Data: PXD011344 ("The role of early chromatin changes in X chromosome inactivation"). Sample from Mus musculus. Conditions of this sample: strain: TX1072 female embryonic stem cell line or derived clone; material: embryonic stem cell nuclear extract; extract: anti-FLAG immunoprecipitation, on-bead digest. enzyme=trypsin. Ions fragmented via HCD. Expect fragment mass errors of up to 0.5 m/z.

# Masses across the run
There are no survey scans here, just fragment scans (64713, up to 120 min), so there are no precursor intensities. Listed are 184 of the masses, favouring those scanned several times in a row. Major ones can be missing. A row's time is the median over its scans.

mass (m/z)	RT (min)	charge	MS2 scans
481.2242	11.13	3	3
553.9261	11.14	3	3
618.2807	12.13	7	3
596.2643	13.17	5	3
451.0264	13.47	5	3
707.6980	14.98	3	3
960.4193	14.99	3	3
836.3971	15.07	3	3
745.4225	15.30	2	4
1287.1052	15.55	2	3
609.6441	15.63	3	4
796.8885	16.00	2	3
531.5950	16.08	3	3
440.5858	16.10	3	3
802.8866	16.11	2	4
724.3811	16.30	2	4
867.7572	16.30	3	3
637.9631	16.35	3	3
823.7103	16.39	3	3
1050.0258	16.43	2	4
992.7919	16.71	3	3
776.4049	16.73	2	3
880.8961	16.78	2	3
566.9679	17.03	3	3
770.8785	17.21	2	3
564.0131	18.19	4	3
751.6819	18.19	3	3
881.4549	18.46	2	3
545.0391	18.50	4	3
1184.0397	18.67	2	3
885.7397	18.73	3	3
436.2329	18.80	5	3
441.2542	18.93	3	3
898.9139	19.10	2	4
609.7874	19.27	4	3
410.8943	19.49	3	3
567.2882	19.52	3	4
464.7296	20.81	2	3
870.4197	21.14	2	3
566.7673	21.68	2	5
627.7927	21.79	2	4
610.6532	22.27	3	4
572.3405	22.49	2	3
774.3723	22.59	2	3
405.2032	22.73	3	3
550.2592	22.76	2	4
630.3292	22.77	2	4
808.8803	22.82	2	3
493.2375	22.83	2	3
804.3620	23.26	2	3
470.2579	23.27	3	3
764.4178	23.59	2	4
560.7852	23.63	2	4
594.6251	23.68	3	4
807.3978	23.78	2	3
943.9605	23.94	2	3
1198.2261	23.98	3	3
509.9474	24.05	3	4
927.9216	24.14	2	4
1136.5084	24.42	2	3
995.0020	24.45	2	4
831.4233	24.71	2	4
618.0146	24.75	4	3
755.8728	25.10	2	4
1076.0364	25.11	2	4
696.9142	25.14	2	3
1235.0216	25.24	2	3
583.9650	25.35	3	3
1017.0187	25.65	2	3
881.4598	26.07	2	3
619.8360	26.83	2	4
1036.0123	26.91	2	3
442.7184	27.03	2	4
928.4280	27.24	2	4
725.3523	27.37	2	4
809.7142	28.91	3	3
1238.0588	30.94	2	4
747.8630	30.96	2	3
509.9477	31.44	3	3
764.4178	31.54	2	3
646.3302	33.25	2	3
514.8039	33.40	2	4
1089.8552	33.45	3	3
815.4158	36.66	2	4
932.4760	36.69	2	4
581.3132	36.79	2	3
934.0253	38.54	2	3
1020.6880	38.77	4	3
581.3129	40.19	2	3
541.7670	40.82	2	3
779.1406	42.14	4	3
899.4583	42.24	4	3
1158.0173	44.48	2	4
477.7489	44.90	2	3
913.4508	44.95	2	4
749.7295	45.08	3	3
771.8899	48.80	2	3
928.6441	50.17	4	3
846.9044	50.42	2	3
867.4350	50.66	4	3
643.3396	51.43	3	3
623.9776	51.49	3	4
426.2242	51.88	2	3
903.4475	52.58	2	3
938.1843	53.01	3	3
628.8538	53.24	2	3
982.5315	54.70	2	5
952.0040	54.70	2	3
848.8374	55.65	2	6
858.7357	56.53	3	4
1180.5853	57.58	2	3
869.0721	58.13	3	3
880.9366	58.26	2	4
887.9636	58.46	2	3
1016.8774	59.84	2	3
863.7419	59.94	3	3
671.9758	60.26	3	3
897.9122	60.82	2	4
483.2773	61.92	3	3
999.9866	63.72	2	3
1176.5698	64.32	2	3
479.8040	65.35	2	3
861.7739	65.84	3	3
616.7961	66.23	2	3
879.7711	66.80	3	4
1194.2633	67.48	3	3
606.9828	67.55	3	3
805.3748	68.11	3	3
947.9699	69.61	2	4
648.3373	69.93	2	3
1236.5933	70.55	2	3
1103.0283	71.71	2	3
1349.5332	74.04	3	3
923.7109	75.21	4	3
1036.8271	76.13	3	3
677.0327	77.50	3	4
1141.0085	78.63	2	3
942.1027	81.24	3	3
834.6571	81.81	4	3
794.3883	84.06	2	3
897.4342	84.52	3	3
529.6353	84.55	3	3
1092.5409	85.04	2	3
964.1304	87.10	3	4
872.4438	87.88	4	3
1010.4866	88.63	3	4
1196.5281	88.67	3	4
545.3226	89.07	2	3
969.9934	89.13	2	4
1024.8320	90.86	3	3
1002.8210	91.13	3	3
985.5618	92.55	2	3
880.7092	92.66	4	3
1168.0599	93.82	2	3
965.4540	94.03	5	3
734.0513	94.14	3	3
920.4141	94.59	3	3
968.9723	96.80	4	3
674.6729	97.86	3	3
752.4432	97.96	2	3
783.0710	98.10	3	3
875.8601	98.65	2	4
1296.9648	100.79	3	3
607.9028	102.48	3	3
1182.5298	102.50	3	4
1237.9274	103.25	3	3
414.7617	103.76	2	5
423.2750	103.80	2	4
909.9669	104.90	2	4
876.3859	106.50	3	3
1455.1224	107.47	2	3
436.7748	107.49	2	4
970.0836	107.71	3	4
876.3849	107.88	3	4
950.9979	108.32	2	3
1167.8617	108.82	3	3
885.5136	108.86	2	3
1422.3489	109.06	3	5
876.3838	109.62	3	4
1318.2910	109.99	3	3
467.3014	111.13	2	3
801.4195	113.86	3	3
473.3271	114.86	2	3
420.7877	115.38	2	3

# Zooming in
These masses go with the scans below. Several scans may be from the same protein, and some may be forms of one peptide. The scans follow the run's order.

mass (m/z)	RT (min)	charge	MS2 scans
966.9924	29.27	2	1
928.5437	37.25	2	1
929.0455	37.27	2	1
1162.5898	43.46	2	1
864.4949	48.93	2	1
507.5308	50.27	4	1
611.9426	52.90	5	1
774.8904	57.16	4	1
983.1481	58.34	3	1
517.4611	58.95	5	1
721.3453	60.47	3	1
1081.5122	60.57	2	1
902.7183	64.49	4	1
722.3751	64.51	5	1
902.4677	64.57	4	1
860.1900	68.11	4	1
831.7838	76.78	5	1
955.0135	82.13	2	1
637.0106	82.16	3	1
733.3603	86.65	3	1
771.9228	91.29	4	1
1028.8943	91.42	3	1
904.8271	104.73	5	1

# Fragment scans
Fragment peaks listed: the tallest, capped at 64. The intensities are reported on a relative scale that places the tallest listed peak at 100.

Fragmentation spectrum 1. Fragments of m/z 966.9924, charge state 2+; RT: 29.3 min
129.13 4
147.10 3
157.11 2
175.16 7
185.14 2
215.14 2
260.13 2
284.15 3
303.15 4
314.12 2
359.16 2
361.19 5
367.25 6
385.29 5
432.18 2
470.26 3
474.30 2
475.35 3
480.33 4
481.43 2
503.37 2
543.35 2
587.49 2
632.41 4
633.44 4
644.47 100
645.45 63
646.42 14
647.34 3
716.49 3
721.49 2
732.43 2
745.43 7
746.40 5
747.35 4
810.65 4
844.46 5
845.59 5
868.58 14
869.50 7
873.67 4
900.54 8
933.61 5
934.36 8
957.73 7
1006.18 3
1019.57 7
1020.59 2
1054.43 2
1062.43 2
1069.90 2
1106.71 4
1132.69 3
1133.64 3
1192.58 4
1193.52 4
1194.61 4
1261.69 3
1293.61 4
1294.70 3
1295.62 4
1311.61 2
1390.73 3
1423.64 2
Suggested sequence: LAETQEEISAEVSAKAEK, 0.90
Source protein: Putative RNA-binding protein Luc7-like 1 (Luc7l, Q9CYI4)
Identified fragments:
- y_1-H2O, 129.13
- y_1, 147.10
- a_2, 157.11
- b_2, 185.14
- b_3, 314.12
- y_4, 475.35
- b_5, 543.35
- y_6, 633.44
- a_6, 644.47
- y_7, 732.43
- y_15^2, 810.65
- y_8-NH3, 844.46
- y_10, 1019.57
- y_10+i, 1020.59
- b_10-H2O, 1054.43
- y_11, 1132.69
- y_11+i, 1133.64
- y_12, 1261.69
- y_13, 1390.73

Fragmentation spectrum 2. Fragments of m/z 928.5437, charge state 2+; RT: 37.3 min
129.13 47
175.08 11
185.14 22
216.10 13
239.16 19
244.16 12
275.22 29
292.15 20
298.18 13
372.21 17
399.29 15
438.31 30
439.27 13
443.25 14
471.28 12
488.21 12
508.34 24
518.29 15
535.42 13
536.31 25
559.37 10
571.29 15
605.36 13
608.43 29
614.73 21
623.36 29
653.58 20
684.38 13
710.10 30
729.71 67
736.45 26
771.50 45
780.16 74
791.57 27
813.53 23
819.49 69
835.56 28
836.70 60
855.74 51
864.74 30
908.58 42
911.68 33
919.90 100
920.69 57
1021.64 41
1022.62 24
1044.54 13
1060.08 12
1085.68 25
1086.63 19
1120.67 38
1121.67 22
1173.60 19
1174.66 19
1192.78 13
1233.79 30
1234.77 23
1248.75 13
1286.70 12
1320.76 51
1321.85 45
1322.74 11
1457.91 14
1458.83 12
Suggested sequence: LALTHSLVLHYGLYKK, 0.99
Source protein: Histone deacetylase 3 (Hdac3, O88895)
Identified fragments:
- y_1-H2O, 129.13
- b_2, 185.14
- y_2, 275.22
- b_3, 298.18
- b_4, 399.29
- y_3, 438.31
- a_5, 508.34
- b_5-H2O, 518.29
- b_5, 536.31
- b_6-H2O, 605.36
- y_5, 608.43
- b_6, 623.36
- b_12^2, 653.58
- b_13^2, 710.10
- y_12^2, 729.71
- b_7, 736.45
- y_6, 771.50
- y_13^2, 780.16
- b_14^2, 791.57
- b_8, 835.56
- y_14^2, 836.70
- b_15^2, 855.74
- y_7, 908.58
- p-H2O^2, 919.90
- y_8, 1021.64
- y_8+i, 1022.62
- b_10, 1085.68
- b_10+i, 1086.63
- y_9, 1120.67
- y_9+i, 1121.67
- y_10, 1233.79
- y_10+i, 1234.77
- b_11, 1248.75
- y_11, 1320.76
- y_11+i, 1321.85
- y_12, 1457.91
- y_12+i, 1458.83

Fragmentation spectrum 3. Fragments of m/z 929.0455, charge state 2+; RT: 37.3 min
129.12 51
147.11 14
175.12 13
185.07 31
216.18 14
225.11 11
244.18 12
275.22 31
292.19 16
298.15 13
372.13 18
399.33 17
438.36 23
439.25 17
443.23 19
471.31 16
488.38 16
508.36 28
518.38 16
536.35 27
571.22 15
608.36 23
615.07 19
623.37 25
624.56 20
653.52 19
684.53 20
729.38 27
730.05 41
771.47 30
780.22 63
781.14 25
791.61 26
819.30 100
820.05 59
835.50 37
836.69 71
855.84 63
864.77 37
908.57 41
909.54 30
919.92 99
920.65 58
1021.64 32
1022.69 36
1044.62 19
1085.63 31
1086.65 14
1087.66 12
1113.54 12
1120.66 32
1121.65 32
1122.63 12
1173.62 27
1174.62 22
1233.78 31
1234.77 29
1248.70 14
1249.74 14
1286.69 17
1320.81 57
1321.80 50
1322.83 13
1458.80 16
Suggested sequence: LALTHSLVLHYGLYKK picked at isotope +1, 0.99
Source protein: Histone deacetylase 3 (Hdac3, O88895)
Identified fragments:
- y_1-H2O, 129.12
- y_1, 147.11
- b_2, 185.07
- y_2, 275.22
- b_3, 298.15
- b_4, 399.33
- y_3, 438.36
- a_5, 508.36
- b_5-H2O, 518.38
- b_5, 536.35
- y_5, 608.36
- b_6, 623.37
- b_12^2, 653.52
- y_12^2, 729.38
- y_6, 771.47
- y_13^2, 780.22
- b_14^2, 791.61
- b_8, 835.50
- y_14^2, 836.69
- y_7, 908.57
- y_7+i, 909.54
- p-H2O^2, 919.92
- y_8, 1021.64
- b_10, 1085.63
- b_10+i, 1086.65
- y_9, 1120.66
- y_10, 1233.78
- y_10+i, 1234.77
- b_11, 1248.70
- y_11, 1320.81
- y_11+i, 1321.80

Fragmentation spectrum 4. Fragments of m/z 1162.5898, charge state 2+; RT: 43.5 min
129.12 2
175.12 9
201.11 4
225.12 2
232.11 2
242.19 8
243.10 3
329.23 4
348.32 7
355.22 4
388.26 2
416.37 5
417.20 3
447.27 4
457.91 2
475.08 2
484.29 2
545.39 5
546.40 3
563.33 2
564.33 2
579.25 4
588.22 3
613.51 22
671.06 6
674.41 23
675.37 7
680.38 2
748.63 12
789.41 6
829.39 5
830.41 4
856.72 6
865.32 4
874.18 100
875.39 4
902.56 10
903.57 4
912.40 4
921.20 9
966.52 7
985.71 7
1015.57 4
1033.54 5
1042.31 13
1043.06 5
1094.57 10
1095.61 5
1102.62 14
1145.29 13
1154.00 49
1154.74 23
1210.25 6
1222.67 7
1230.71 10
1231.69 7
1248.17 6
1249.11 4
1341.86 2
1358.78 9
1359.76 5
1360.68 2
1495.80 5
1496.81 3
Suggested sequence: LQLEETDHQKSILDEELQR, 0.99
Source protein: Plectin (Plec, Q9QXS1)
Identified fragments:
- y_1, 175.12
- b_2-NH3, 225.12
- b_2, 242.19
- b_3, 355.22
- y_3, 416.37
- b_4, 484.29
- y_4, 545.39
- b_5, 613.51
- y_5, 674.41
- y_5+i, 675.37
- y_12^2, 748.63
- y_6, 789.41
- b_7, 829.39
- y_14^2, 856.72
- y_7, 902.56
- y_7+i, 903.57
- y_15^2, 921.20
- b_8, 966.52
- y_16^2, 985.71
- y_8, 1015.57
- y_17^2, 1042.31
- b_9, 1094.57
- b_9+i, 1095.61
- y_9, 1102.62
- p-H2O^2, 1154.00
- b_10, 1222.67
- y_10, 1230.71
- y_10+i, 1231.69
- y_11, 1358.78
- y_11+i, 1359.76
- y_12, 1495.80
- y_12+i, 1496.81

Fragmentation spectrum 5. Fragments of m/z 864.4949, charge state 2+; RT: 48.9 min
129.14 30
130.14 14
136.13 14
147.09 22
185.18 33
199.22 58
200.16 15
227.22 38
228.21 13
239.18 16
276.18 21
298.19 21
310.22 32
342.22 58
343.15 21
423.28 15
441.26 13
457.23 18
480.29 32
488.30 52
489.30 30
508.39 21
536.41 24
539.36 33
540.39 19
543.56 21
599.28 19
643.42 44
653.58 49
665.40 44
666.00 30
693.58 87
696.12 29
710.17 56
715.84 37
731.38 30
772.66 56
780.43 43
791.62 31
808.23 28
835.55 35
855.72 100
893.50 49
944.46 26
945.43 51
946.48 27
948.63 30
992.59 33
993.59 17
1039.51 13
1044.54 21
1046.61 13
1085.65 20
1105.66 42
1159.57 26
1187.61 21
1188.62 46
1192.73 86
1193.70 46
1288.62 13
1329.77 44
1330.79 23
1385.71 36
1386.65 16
Compared with scan 2, this peptide measures about 128.10 Da lighter. The peaks in common include scan 2's b_2, b_3, b_5, b_8, b_10, b_12^2, b_13^2 and b_14^2. Shifted by that mass: scan 2's y_2 to 147.09 (y_1 here), y_3 to 310.22 (y_2 here), y_5 to 480.29 (y_4 here), y_6 to 643.42 (y_5 here), y_7 to 780.43 (y_6 here).
Suggested sequence: LALTHSLVLHYGLYK, 0.99
Source protein: Histone deacetylase 3 (Hdac3, O88895)
Identified fragments:
- y_1-H2O, 129.14
- immonium Y, 136.13
- y_1, 147.09
- b_2, 185.18
- b_3, 298.19
- y_2, 310.22
- y_3, 423.28
- y_4, 480.29
- a_5, 508.39
- b_5, 536.41
- b_10^2, 543.56
- y_5, 643.42
- b_12^2, 653.58
- y_11^2, 665.40
- b_13^2, 710.17
- y_12^2, 715.84
- y_13^2, 772.66
- y_6, 780.43
- b_14^2, 791.62
- y_14^2, 808.23
- b_8, 835.55
- p-H2O^2, 855.72
- y_7, 893.50
- b_9, 948.63
- y_8, 992.59
- y_8+i, 993.59
- b_10, 1085.65
- y_9, 1105.66
- y_10, 1192.73
- y_10+i, 1193.70
- y_11, 1329.77
- y_11+i, 1330.79

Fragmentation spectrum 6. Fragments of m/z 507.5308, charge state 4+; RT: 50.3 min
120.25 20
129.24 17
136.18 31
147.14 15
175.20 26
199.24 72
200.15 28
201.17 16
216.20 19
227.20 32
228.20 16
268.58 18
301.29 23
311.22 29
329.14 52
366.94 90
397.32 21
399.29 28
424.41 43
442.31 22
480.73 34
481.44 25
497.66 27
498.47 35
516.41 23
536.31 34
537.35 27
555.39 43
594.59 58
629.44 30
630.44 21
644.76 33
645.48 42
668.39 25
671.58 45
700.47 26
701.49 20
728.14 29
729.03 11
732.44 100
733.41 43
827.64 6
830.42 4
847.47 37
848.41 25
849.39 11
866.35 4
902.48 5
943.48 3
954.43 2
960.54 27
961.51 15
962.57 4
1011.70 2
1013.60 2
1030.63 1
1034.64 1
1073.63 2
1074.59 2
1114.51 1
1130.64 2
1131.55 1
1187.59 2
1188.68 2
Suggested sequence: LLEAQIATGGIIDPVHSHR, 0.99
Source protein: Plectin (Plec, Q9QXS1) (or a close relative)
Identified fragments:
- y_1, 175.20
- a_2, 199.24
- b_2, 227.20
- y_4^2, 268.58
- y_6^2, 366.94
- y_3, 399.29
- y_7^2, 424.41
- y_8^2, 480.73
- y_4, 536.31
- b_5, 555.39
- y_11^2, 594.59
- y_12^2, 644.76
- b_6, 668.39
- y_14-H2O^2, 728.14
- y_6, 732.44
- y_6+i, 733.41
- y_16-H2O^2, 827.64
- y_7-NH3, 830.42
- y_7, 847.47
- y_7+i, 848.41
- y_8-NH3, 943.48
- b_10, 954.43
- y_8, 960.54
- y_8+i, 961.51
- y_9, 1073.63
- y_9+i, 1074.59
- y_10, 1130.64
- y_10+i, 1131.55
- y_11, 1187.59
- y_11+i, 1188.68

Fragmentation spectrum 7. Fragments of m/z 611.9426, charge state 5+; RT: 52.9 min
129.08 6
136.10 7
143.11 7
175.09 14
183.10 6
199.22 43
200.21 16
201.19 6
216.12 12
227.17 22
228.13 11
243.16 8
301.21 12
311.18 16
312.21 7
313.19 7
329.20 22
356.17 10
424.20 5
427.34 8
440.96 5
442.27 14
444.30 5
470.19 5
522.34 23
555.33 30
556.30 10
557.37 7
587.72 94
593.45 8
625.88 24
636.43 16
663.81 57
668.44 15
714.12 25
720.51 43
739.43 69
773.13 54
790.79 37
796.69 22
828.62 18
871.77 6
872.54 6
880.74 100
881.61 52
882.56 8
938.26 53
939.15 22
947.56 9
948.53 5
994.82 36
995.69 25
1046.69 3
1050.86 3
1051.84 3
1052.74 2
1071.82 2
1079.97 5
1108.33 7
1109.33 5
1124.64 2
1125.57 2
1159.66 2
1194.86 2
Suggested sequence: LLEAQIATGGIIDPVHSHRVPVDVAYKR picked at isotope +1, 0.90
Source protein: Plectin (Plec, Q9QXS1)
Identified fragments:
- immonium Y, 136.10
- y_1, 175.09
- a_2, 199.22
- b_2, 227.17
- b_3, 356.17
- b_4, 427.34
- b_5, 555.33
- b_5+i, 556.30
- y_15^3, 587.72
- y_16^3, 625.88
- y_5, 636.43
- y_17^3, 663.81
- b_6, 668.44
- y_12^2 or y_19-H2O^3, 714.12
- y_19^3, 720.51
- b_7, 739.43
- y_21^3, 773.13
- y_22^3, 796.69
- y_15^2, 880.74
- y_16^2, 938.26
- y_8, 947.56
- y_8+i, 948.53
- y_17^2, 994.82
- y_9, 1046.69
- y_20^2, 1108.33

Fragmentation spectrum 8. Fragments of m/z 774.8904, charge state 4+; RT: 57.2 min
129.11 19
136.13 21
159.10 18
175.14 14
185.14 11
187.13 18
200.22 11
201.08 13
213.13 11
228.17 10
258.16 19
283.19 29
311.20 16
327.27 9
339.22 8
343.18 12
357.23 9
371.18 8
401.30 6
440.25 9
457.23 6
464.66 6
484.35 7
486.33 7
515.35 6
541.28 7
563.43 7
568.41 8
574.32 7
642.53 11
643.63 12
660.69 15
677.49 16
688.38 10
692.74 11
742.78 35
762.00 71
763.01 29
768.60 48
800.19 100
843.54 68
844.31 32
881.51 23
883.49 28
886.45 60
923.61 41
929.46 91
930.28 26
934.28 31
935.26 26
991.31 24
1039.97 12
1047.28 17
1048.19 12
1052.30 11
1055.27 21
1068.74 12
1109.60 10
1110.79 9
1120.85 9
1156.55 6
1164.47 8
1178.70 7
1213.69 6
Suggested sequence: unknown

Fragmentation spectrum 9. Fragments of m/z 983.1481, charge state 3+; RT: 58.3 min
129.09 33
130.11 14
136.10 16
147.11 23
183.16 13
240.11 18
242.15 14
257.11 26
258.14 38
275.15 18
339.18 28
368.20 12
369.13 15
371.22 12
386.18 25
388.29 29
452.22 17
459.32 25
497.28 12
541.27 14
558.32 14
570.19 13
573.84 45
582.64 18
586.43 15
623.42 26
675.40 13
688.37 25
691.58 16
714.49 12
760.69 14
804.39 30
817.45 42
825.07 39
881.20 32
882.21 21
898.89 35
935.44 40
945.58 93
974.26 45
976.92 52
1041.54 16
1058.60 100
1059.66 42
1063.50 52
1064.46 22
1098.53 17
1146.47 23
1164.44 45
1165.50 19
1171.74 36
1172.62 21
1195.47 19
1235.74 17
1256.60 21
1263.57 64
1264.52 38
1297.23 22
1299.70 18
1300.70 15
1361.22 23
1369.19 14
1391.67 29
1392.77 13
Suggested sequence: RMEEEEMQTVQQEQILQETQALQK, 0.90
Source protein: a variant or close relative of Plectin (Plec, Q9QXS1)
Identified fragments:
- a_1 or y_1-H2O, 129.09
- y_1, 147.11
- y_2, 275.15
- y_3-NH3, 371.22
- y_3, 388.29
- y_4, 459.32
- y_10^2, 586.43
- b_5, 675.40
- y_6, 688.37
- b_12^2, 760.69
- b_6, 804.39
- y_7, 817.45
- b_13^2, 825.07
- b_7, 935.44
- y_8, 945.58
- y_9-NH3, 1041.54
- y_9, 1058.60
- y_9+i, 1059.66
- b_8, 1063.50
- b_8+i, 1064.46
- b_9-H2O, 1146.47
- b_9, 1164.44
- b_9+i, 1165.50
- y_10, 1171.74
- y_10+i, 1172.62
- b_10, 1263.57
- b_10+i, 1264.52
- y_11, 1299.70
- y_11+i, 1300.70
- b_11, 1391.67
- b_11+i, 1392.77

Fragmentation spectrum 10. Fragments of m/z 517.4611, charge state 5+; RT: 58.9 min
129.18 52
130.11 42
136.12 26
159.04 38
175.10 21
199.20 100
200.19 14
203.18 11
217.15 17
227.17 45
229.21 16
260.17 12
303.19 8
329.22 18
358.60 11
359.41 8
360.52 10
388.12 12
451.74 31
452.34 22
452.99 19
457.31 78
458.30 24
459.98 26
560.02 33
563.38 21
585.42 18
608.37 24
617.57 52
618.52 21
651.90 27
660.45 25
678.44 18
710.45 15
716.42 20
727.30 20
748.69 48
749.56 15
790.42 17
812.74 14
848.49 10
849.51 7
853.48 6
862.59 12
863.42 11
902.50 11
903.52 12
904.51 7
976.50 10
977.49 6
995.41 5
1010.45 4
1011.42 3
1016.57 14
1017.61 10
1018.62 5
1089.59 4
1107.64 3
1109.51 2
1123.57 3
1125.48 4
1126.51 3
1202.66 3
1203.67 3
Suggested sequence: not identified

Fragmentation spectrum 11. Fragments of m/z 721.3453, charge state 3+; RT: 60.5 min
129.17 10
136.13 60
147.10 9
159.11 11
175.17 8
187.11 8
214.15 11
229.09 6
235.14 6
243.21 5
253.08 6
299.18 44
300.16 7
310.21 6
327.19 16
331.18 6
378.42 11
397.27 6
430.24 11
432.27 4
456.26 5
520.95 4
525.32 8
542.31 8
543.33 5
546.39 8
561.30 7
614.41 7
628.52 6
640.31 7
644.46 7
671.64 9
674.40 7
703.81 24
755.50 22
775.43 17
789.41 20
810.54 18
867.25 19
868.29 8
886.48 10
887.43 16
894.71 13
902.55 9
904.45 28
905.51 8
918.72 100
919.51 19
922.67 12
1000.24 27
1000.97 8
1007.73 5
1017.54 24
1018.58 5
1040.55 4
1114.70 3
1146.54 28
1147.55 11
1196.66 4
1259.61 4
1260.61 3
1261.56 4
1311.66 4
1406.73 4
Suggested sequence: YYCLNVPLRDGIDDQSYK, 0.99
Source protein: Histone deacetylase 3 (Hdac3, O88895)
Identified fragments:
- y_1-H2O, 129.17
- immonium Y, 136.13
- y_1, 147.10
- a_2, 299.18
- y_2, 310.21
- b_2, 327.19
- y_6^2, 378.42
- y_3, 397.27
- b_3, 430.24
- y_9^2, 520.95
- y_4, 525.32
- y_12^2, 703.81
- y_6, 755.50
- y_14^2 or b_14-H2O^2, 810.54
- y_15^2, 867.25
- y_16^2, 918.72
- y_17^2, 1000.24
- y_9, 1040.55
- y_10, 1196.66
- y_12, 1406.73

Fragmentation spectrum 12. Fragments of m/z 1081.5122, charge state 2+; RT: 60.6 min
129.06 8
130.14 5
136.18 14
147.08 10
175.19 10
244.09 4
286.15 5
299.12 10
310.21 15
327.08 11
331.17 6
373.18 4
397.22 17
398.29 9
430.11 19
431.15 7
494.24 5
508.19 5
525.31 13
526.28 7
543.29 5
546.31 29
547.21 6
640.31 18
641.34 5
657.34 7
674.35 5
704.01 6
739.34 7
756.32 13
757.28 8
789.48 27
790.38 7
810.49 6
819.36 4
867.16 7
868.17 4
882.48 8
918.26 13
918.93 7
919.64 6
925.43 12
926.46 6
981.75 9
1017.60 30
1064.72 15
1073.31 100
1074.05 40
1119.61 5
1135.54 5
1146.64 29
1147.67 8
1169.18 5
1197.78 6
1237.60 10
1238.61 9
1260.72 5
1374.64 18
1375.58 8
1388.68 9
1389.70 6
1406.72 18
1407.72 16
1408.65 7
The same neutral mass as scan 11, in a different charge state and at about the same time. Shared peaks include that scan's b_3, y_1, y_2, y_3, y_4, y_12, y_12^2 and y_15^2.
Suggested sequence: YYCLNVPLRDGIDDQSYK, 0.99
Source protein: Histone deacetylase 3 (Hdac3, O88895)
Identified fragments:
- y_1-H2O, 129.06
- y_1, 147.08
- a_2, 299.12
- y_2, 310.21
- b_2, 327.08
- y_3, 397.22
- b_3, 430.11
- b_3+i, 431.15
- y_4-NH3, 508.19
- y_4, 525.31
- b_4, 543.29
- y_5, 640.31
- y_5+i, 641.34
- b_5, 657.34
- y_12^2, 704.01
- b_6-NH3, 739.34
- b_6, 756.32
- b_6+i, 757.28
- b_14^2, 819.36
- y_15^2, 867.16
- y_8, 925.43
- y_8+i, 926.46
- b_10, 1237.60
- b_10+i, 1238.61
- y_12-H2O, 1388.68
- y_12, 1406.72
- b_12, 1407.72
- b_12+i, 1408.65

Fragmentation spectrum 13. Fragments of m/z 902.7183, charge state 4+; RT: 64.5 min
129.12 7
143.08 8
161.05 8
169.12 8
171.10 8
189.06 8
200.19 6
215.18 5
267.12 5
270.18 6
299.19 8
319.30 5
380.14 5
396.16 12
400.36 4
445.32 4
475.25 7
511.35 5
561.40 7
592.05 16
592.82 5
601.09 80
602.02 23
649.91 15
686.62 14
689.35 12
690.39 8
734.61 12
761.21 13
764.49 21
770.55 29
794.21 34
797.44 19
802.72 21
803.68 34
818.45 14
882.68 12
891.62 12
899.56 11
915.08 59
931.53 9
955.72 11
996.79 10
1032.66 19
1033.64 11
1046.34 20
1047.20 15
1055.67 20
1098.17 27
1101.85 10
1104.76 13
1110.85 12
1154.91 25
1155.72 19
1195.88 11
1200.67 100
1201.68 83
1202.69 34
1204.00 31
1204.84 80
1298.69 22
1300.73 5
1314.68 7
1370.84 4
Suggested sequence: STQGAEEVLKTHEEQLKEAQAVPATLQELEATK picked at isotope +1, 0.80; STQGAEEVLKTHEEQ(deam)LKEAQAVPATLQELEATK, 0.05; anything else, 0.15
Source protein: Plectin (Plec, Q9QXS1)
Identified fragments (first sequence):
- y_1-H2O, 129.12
- a_2, 161.05
- b_2-H2O, 171.10
- b_2, 189.06
- b_3-H2O, 299.19
- y_3, 319.30
- b_5, 445.32
- y_5, 561.40
- y_11^2, 601.09
- y_7, 818.45
- y_8, 931.53
- y_9, 1032.66
- y_9+i, 1033.64
- b_19-H2O^2, 1046.34
- b_21^2 or y_21-H2O^2, 1154.91
- y_11, 1200.67
- y_11+i, 1201.68
- b_22^2, 1204.00
- y_13, 1370.84

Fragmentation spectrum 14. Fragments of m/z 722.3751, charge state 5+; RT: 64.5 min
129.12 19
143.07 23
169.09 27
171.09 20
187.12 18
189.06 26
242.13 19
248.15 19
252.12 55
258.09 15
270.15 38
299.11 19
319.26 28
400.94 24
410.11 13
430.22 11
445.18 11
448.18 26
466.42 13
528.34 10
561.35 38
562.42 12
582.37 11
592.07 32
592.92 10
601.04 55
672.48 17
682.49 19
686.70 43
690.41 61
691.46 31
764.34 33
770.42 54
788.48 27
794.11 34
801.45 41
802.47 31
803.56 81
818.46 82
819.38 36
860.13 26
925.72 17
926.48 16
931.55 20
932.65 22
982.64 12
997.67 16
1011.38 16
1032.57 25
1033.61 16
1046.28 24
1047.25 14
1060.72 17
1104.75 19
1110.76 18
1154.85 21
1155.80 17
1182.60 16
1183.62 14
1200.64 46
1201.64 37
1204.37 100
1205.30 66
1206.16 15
Suggested sequence: STQGAEEVLKTHEEQLKEAQAVPATLQELEATK picked at isotope +1, 0.75; STQGAEEVLKTHEEQLKEAQ(deam)AVPATLQELEATK, 0.05; STQGAEEVLKTHEEQ(deam)LKEAQAVPATLQELEATK, 0.05; anything else, 0.15
Source protein: Plectin (Plec, Q9QXS1)
Identified fragments (first sequence):
- y_1-H2O, 129.12
- b_2-H2O, 171.09
- b_2, 189.06
- y_2, 248.15
- b_3-H2O, 299.11
- y_3, 319.26
- y_4-H2O, 430.22
- b_5, 445.18
- y_4, 448.18
- y_8^2, 466.42
- y_5, 561.35
- y_5+i, 562.42
- y_11^2, 601.04
- y_6-H2O, 672.48
- y_6, 690.41
- y_6+i, 691.46
- b_14^2 or b_21^3, 770.42
- y_7-NH3, 801.45
- y_7, 818.46
- y_7+i, 819.38
- y_8, 931.55
- y_9, 1032.57
- y_9+i, 1033.61
- b_19-H2O^2, 1046.28
- b_21^2 or y_21-H2O^2, 1154.85
- y_11, 1200.64
- y_11+i, 1201.64
- b_22^2, 1204.37

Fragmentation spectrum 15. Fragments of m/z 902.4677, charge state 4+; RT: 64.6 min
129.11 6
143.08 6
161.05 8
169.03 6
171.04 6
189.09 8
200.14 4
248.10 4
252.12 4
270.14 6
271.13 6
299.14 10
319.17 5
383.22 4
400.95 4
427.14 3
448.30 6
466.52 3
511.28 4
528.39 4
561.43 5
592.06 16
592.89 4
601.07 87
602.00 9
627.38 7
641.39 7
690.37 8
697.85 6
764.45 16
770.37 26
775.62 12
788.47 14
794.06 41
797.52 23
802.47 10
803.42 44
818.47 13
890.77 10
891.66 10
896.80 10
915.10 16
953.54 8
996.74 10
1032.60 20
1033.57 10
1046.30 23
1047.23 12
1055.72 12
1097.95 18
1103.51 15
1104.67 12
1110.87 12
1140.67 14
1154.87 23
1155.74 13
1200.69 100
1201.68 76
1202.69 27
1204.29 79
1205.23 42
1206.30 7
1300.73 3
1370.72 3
Suggested sequence: STQGAEEVLKTHEEQLKEAQAVPATLQELEATK, 0.99
Source protein: Plectin (Plec, Q9QXS1)
Identified fragments:
- y_1-H2O, 129.11
- a_2, 161.05
- b_2-H2O, 171.04
- b_2, 189.09
- y_2, 248.10
- b_3-H2O, 299.14
- y_3, 319.17
- b_5-H2O, 427.14
- y_4, 448.30
- y_8^2, 466.52
- y_5, 561.43
- y_11^2, 601.07
- y_6, 690.37
- b_8, 802.47
- b_22^3, 803.42
- y_7, 818.47
- b_16^2, 890.77
- y_9, 1032.60
- y_9+i, 1033.57
- b_19-H2O^2, 1046.30
- y_30^3, 1097.95
- y_10, 1103.51
- y_10+i, 1104.67
- y_31^3, 1140.67
- b_21^2 or y_21-H2O^2, 1154.87
- y_11, 1200.69
- y_11+i, 1201.68
- b_22^2, 1204.29
- y_13, 1370.72

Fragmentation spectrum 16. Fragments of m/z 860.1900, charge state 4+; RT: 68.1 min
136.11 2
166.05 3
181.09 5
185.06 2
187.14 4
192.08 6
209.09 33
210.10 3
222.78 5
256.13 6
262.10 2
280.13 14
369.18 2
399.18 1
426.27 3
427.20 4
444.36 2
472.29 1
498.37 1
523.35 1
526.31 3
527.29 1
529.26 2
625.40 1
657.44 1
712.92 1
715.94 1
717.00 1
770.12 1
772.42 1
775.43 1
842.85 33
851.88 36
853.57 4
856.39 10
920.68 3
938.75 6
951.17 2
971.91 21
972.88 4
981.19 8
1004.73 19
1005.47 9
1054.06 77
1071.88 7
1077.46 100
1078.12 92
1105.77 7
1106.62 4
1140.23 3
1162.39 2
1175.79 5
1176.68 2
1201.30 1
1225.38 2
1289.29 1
Suggested sequence: AHAFVVQQREEELQQTLQQEQNMLDRLR, 0.99
Source protein: Plectin (Plec, Q9QXS1)
Identified fragments:
- a_2, 181.09
- b_2, 209.09
- y_3^2, 222.78
- b_3, 280.13
- y_3-H2O, 426.27
- b_4, 427.20
- b_5, 526.31
- b_5+i, 527.29
- y_15^2, 951.17
- y_23^3, 971.91
- b_17^2 or y_24^3, 1004.73
- y_26^3, 1077.46

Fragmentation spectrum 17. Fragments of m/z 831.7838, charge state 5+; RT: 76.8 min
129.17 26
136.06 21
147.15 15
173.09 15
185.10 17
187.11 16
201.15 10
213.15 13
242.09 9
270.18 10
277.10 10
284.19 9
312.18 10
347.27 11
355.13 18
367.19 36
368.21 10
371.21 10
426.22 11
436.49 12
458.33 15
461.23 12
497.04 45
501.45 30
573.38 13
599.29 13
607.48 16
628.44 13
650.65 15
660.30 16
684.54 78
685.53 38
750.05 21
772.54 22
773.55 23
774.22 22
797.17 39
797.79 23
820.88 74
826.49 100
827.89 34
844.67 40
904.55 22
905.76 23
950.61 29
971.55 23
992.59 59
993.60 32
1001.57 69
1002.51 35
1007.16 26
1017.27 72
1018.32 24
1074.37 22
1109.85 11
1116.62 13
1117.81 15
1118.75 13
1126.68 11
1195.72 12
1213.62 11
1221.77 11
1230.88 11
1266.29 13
Suggested sequence: RVDIDEFDENKFVDEHEEAAAAAGEPGPDPCEVDGLLR, 0.90
Source protein: Actin-related protein 2/3 complex subunit 5-like protein (Arpc5l, Q9D898)
Identified fragments:
- y_3^2, 201.15
- y_2-H2O, 270.18
- b_3, 371.21
- y_4, 458.33
- y_9^2, 501.45
- y_5, 573.38
- b_5, 599.29
- y_11^2, 607.48
- y_13^2, 684.54
- b_19^3, 773.55
- b_20^3, 797.17
- b_21^3, 820.88
- b_22^3, 844.67
- y_8, 904.55
- y_9, 1001.57
- y_9+i, 1002.51
- y_10, 1116.62
- y_11, 1213.62
- b_21-H2O^2, 1221.77
- b_21^2, 1230.88
- b_22^2, 1266.29

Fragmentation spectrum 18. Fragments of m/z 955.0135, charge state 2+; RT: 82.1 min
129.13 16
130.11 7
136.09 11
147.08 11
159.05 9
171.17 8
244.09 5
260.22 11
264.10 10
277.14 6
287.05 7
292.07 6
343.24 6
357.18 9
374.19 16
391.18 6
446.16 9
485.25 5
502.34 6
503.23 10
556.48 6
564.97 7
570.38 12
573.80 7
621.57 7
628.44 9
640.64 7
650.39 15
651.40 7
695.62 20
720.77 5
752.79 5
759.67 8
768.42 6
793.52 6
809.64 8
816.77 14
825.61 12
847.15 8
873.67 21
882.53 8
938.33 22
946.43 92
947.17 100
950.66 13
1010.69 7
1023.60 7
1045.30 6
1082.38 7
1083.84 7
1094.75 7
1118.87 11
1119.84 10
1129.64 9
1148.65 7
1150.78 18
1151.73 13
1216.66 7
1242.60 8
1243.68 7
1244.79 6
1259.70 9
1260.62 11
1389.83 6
Suggested sequence: QYLDQIRQTIFENLK, 0.99
Source protein: Histone deacetylase 3 (Hdac3, O88895)
Identified fragments:
- y_1-H2O, 129.13
- immonium Y, 136.09
- y_1, 147.08
- y_2, 260.22
- a_2, 264.10
- b_2, 292.07
- y_3-NH3, 357.18
- y_3, 374.19
- y_4-H2O, 485.25
- b_4-H2O, 502.34
- b_4-NH3 or y_4, 503.23
- b_9^2, 573.80
- y_5, 650.39
- y_5+i, 651.40
- y_11^2, 695.62
- b_12^2, 768.42
- y_13^2, 809.64
- b_13^2, 825.61
- p-H2O^2, 946.43
- b_9-NH3, 1129.64
- y_9, 1148.65
- b_10-NH3, 1242.60
- b_10, 1259.70
- y_11, 1389.83

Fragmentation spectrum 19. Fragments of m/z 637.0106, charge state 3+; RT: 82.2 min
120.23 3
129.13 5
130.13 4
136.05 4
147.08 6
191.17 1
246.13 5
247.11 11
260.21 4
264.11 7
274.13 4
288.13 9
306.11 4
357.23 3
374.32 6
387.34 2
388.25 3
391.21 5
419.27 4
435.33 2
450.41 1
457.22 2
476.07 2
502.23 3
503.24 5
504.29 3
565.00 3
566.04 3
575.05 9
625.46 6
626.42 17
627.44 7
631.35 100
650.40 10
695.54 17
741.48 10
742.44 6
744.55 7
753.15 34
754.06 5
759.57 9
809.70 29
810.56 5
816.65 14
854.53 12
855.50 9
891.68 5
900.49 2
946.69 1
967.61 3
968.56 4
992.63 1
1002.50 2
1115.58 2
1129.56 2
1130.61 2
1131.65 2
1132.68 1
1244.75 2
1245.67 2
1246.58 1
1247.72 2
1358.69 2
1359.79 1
The same neutral mass as scan 18, at another charge and at about the same time. Shared peaks include that scan's y_1, y_2, y_3, y_5, y_11^2 and y_13^2.
Suggested sequence: QYLDQIRQTIFENLK, 0.99
Source protein: Histone deacetylase 3 (Hdac3, O88895)
Identified fragments:
- immonium F, 120.23
- y_1-H2O, 129.13
- immonium Y, 136.05
- y_1, 147.08
- y_2, 260.21
- a_2, 264.11
- b_2-H2O, 274.13
- y_3-NH3, 357.23
- y_3, 374.32
- b_3-NH3, 388.25
- b_9-H2O^2, 565.00
- y_9^2, 575.05
- y_5, 650.40
- y_11^2, 695.54
- y_12^2, 753.15
- b_12-H2O^2, 759.57
- y_13^2, 809.70
- b_13-H2O^2, 816.65
- y_8, 992.63

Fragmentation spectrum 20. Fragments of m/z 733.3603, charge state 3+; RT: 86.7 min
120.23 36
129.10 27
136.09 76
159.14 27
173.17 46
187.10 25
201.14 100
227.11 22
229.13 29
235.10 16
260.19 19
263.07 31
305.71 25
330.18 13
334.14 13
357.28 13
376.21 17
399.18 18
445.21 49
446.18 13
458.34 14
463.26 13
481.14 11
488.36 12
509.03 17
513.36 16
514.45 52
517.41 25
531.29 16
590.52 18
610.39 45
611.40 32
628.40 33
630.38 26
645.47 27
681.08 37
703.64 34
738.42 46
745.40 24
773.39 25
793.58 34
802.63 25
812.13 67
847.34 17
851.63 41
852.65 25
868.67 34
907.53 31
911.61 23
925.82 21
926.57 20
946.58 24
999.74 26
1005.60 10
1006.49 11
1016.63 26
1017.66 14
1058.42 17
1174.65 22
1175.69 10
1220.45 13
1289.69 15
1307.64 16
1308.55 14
Suggested sequence: EAFDLFDADGTGTIDIKELK, 0.90
Source protein: Centrin-2 (Cetn2, Q9R1K9)
Identified fragments:
- immonium F, 120.23
- y_1-H2O, 129.10
- a_2, 173.17
- b_2, 201.14
- y_2, 260.19
- b_3-H2O, 330.18
- b_4-H2O, 445.21
- b_4-H2O+i, 446.18
- b_4, 463.26
- y_9^2, 509.03
- y_4, 517.41
- y_5, 630.38
- y_12^2, 645.47
- y_13^2, 681.08
- y_14^2, 738.42
- y_6, 745.40
- y_15^2, 812.13
- y_16^2, 868.67
- y_17^2, 925.82
- y_18^2, 999.74
- b_9-H2O, 1006.49
- y_9, 1016.63
- y_9+i, 1017.66
- y_11, 1174.65
- y_11+i, 1175.69
- y_12, 1289.69

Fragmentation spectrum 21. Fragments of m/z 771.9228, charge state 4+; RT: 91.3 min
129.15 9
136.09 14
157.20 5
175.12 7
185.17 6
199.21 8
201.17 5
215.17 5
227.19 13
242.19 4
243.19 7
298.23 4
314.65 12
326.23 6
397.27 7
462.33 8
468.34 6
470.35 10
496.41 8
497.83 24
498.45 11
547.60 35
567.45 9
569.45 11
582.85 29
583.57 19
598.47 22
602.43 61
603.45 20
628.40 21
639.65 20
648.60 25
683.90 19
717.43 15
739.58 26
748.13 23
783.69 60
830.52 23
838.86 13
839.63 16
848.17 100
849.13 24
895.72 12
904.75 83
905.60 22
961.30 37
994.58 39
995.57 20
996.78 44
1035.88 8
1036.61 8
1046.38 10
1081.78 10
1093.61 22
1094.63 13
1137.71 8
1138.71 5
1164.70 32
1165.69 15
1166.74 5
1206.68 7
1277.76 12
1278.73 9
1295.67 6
Suggested sequence: KDLLQPEVAVALLEAQAGTGHIIDPATSAR, 0.99
Source protein: Plectin (Plec, Q9QXS1)
Identified fragments:
- y_1-H2O, 157.20
- y_1, 175.12
- b_2-NH3, 227.19
- b_8^2, 462.33
- b_4, 470.35
- b_9^2, 497.83
- b_10^2, 547.60
- y_11^2, 569.45
- b_11^2, 582.85
- b_5, 598.47
- y_6, 602.43
- y_6+i, 603.45
- b_12^2, 639.65
- y_13^2, 648.60
- y_14^2, 683.90
- y_7, 717.43
- y_15^2, 748.13
- y_16^2, 783.69
- y_8, 830.52
- y_17^2, 848.17
- b_17^2 or y_18-H2O^2, 895.72
- y_18^2, 904.75
- y_19^2, 961.30
- b_9, 994.58
- b_9+i, 995.57
- y_20^2, 996.78
- y_21^2, 1046.38
- y_22^2, 1081.78
- b_10, 1093.61
- b_10+i, 1094.63
- y_11, 1137.71
- y_11+i, 1138.71
- b_11, 1164.70
- b_11+i, 1165.69
- b_12, 1277.76
- y_13, 1295.67

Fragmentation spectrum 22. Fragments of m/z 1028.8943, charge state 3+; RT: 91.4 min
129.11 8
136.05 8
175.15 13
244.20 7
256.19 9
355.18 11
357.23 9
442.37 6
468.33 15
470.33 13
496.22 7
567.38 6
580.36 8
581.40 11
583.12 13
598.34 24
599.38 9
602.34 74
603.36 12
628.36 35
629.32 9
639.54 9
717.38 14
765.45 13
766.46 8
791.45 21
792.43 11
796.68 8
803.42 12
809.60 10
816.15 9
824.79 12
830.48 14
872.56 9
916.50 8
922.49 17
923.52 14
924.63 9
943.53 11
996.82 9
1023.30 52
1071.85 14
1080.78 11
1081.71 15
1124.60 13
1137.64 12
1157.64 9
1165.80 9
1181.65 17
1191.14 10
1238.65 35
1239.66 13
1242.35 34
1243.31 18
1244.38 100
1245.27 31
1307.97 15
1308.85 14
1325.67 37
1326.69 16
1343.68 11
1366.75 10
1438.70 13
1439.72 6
The same neutral mass as scan 21, at another charge and at about the same time. The peaks in common include scan 21's b_12^2, y_1, y_6, y_7, y_8, y_11, y_20^2 and y_22^2.
Suggested sequence: KDLLQPEVAVALLEAQAGTGHIIDPATSAR, 0.99
Source protein: Plectin (Plec, Q9QXS1)
Identified fragments:
- y_1, 175.15
- b_2, 244.20
- b_3, 357.23
- a_4, 442.37
- b_4, 470.33
- b_5-H2O, 580.36
- b_5-NH3, 581.40
- b_11^2, 583.12
- b_5, 598.34
- b_5+i, 599.38
- y_6, 602.34
- y_6+i, 603.36
- b_12^2, 639.54
- y_7, 717.38
- y_8, 830.48
- y_26^3, 872.56
- y_9, 943.53
- y_20^2, 996.82
- p-H2O^3, 1023.30
- b_21^2, 1071.85
- y_22^2, 1081.71
- y_11, 1137.64
- y_12, 1238.65
- y_12+i, 1239.66
- b_24^2, 1242.35
- y_25^2, 1244.38
- y_14, 1366.75

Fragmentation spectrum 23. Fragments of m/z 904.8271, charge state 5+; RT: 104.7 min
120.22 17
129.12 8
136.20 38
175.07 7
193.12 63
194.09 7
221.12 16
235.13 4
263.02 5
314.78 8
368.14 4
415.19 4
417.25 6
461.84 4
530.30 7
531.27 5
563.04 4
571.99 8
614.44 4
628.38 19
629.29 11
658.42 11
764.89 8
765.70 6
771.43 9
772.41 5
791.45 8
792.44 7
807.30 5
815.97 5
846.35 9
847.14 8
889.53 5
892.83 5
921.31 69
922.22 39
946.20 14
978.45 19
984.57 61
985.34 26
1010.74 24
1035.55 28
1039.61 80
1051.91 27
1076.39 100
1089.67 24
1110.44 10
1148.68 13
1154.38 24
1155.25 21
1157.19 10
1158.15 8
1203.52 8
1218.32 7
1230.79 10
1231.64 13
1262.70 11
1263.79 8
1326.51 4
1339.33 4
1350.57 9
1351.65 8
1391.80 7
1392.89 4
Suggested sequence: GYFDEEMNRILSDPSDDTKGFFDPNTHENLTYLQLLER, 0.99
Source protein: Plectin (Plec, Q9QXS1)
Identified fragments:
- immonium F, 120.22
- immonium Y, 136.20
- y_1, 175.07
- a_2, 193.12
- b_2, 221.12
- b_3, 368.14
- y_3, 417.25
- y_4, 530.30
- b_9^2, 571.99
- b_10^2, 628.38
- y_5, 658.42
- y_12^2, 764.89
- y_6, 771.43
- y_6+i, 772.41
- y_21^3, 846.35
- y_15^2, 921.31
- y_25^3, 984.57
- y_8, 1035.55
- y_27^3 or y_17^2, 1051.91
- y_9, 1148.68
- y_19^2, 1154.38
- y_20^2, 1218.32
- y_10, 1262.70
- y_10+i, 1263.79
- b_11-H2O, 1350.57
- y_11, 1391.80
- y_11+i, 1392.89

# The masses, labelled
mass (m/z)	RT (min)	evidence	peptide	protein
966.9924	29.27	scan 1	LAETQEEISAEVSAKAEK	Luc7l
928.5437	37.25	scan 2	LALTHSLVLHYGLYKK	Hdac3
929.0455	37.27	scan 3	LALTHSLVLHYGLYKK picked at isotope +1	Hdac3
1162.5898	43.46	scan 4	LQLEETDHQKSILDEELQR	Plec
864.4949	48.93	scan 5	LALTHSLVLHYGLYK	Hdac3
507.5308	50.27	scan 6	LLEAQIATGGIIDPVHSHR	Plec (or a close relative)
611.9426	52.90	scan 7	LLEAQIATGGIIDPVHSHRVPVDVAYKR picked at isotope +1	Plec
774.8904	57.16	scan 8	unknown	-
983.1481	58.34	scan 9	RMEEEEMQTVQQEQILQETQALQK	a variant or close relative of Plec
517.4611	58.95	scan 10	unknown	-
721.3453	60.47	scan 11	YYCLNVPLRDGIDDQSYK	Hdac3
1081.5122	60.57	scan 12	YYCLNVPLRDGIDDQSYK	Hdac3
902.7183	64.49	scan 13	STQGAEEVLKTHEEQLKEAQAVPATLQELEATK picked at isotope +1 (uncertain)	Plec
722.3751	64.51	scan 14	STQGAEEVLKTHEEQLKEAQAVPATLQELEATK picked at isotope +1 (modification uncertain)	Plec
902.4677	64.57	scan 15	STQGAEEVLKTHEEQLKEAQAVPATLQELEATK	Plec
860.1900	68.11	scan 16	AHAFVVQQREEELQQTLQQEQNMLDRLR	Plec
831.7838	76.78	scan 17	RVDIDEFDENKFVDEHEEAAAAAGEPGPDPCEVDGLLR	Arpc5l
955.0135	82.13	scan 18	QYLDQIRQTIFENLK	Hdac3
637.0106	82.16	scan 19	QYLDQIRQTIFENLK	Hdac3
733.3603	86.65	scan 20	EAFDLFDADGTGTIDIKELK	Cetn2
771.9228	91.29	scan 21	KDLLQPEVAVALLEAQAGTGHIIDPATSAR	Plec
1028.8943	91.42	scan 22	KDLLQPEVAVALLEAQAGTGHIIDPATSAR	Plec
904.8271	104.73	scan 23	GYFDEEMNRILSDPSDDTKGFFDPNTHENLTYLQLLER	Plec

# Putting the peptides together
- Scans 2, 3, 5, 11, 12, 18 and 19: 4 peptides of Histone deacetylase 3 (Hdac3, O88895). These scans cover residues 29-44, 216-233 and 353-367 of its 428 residues.
- Scans 4, 6, 7, 9, 13, 14, 15, 16, 21, 22 and 23: 8 peptides of Plectin (Plec, Q9QXS1) or of its close relatives.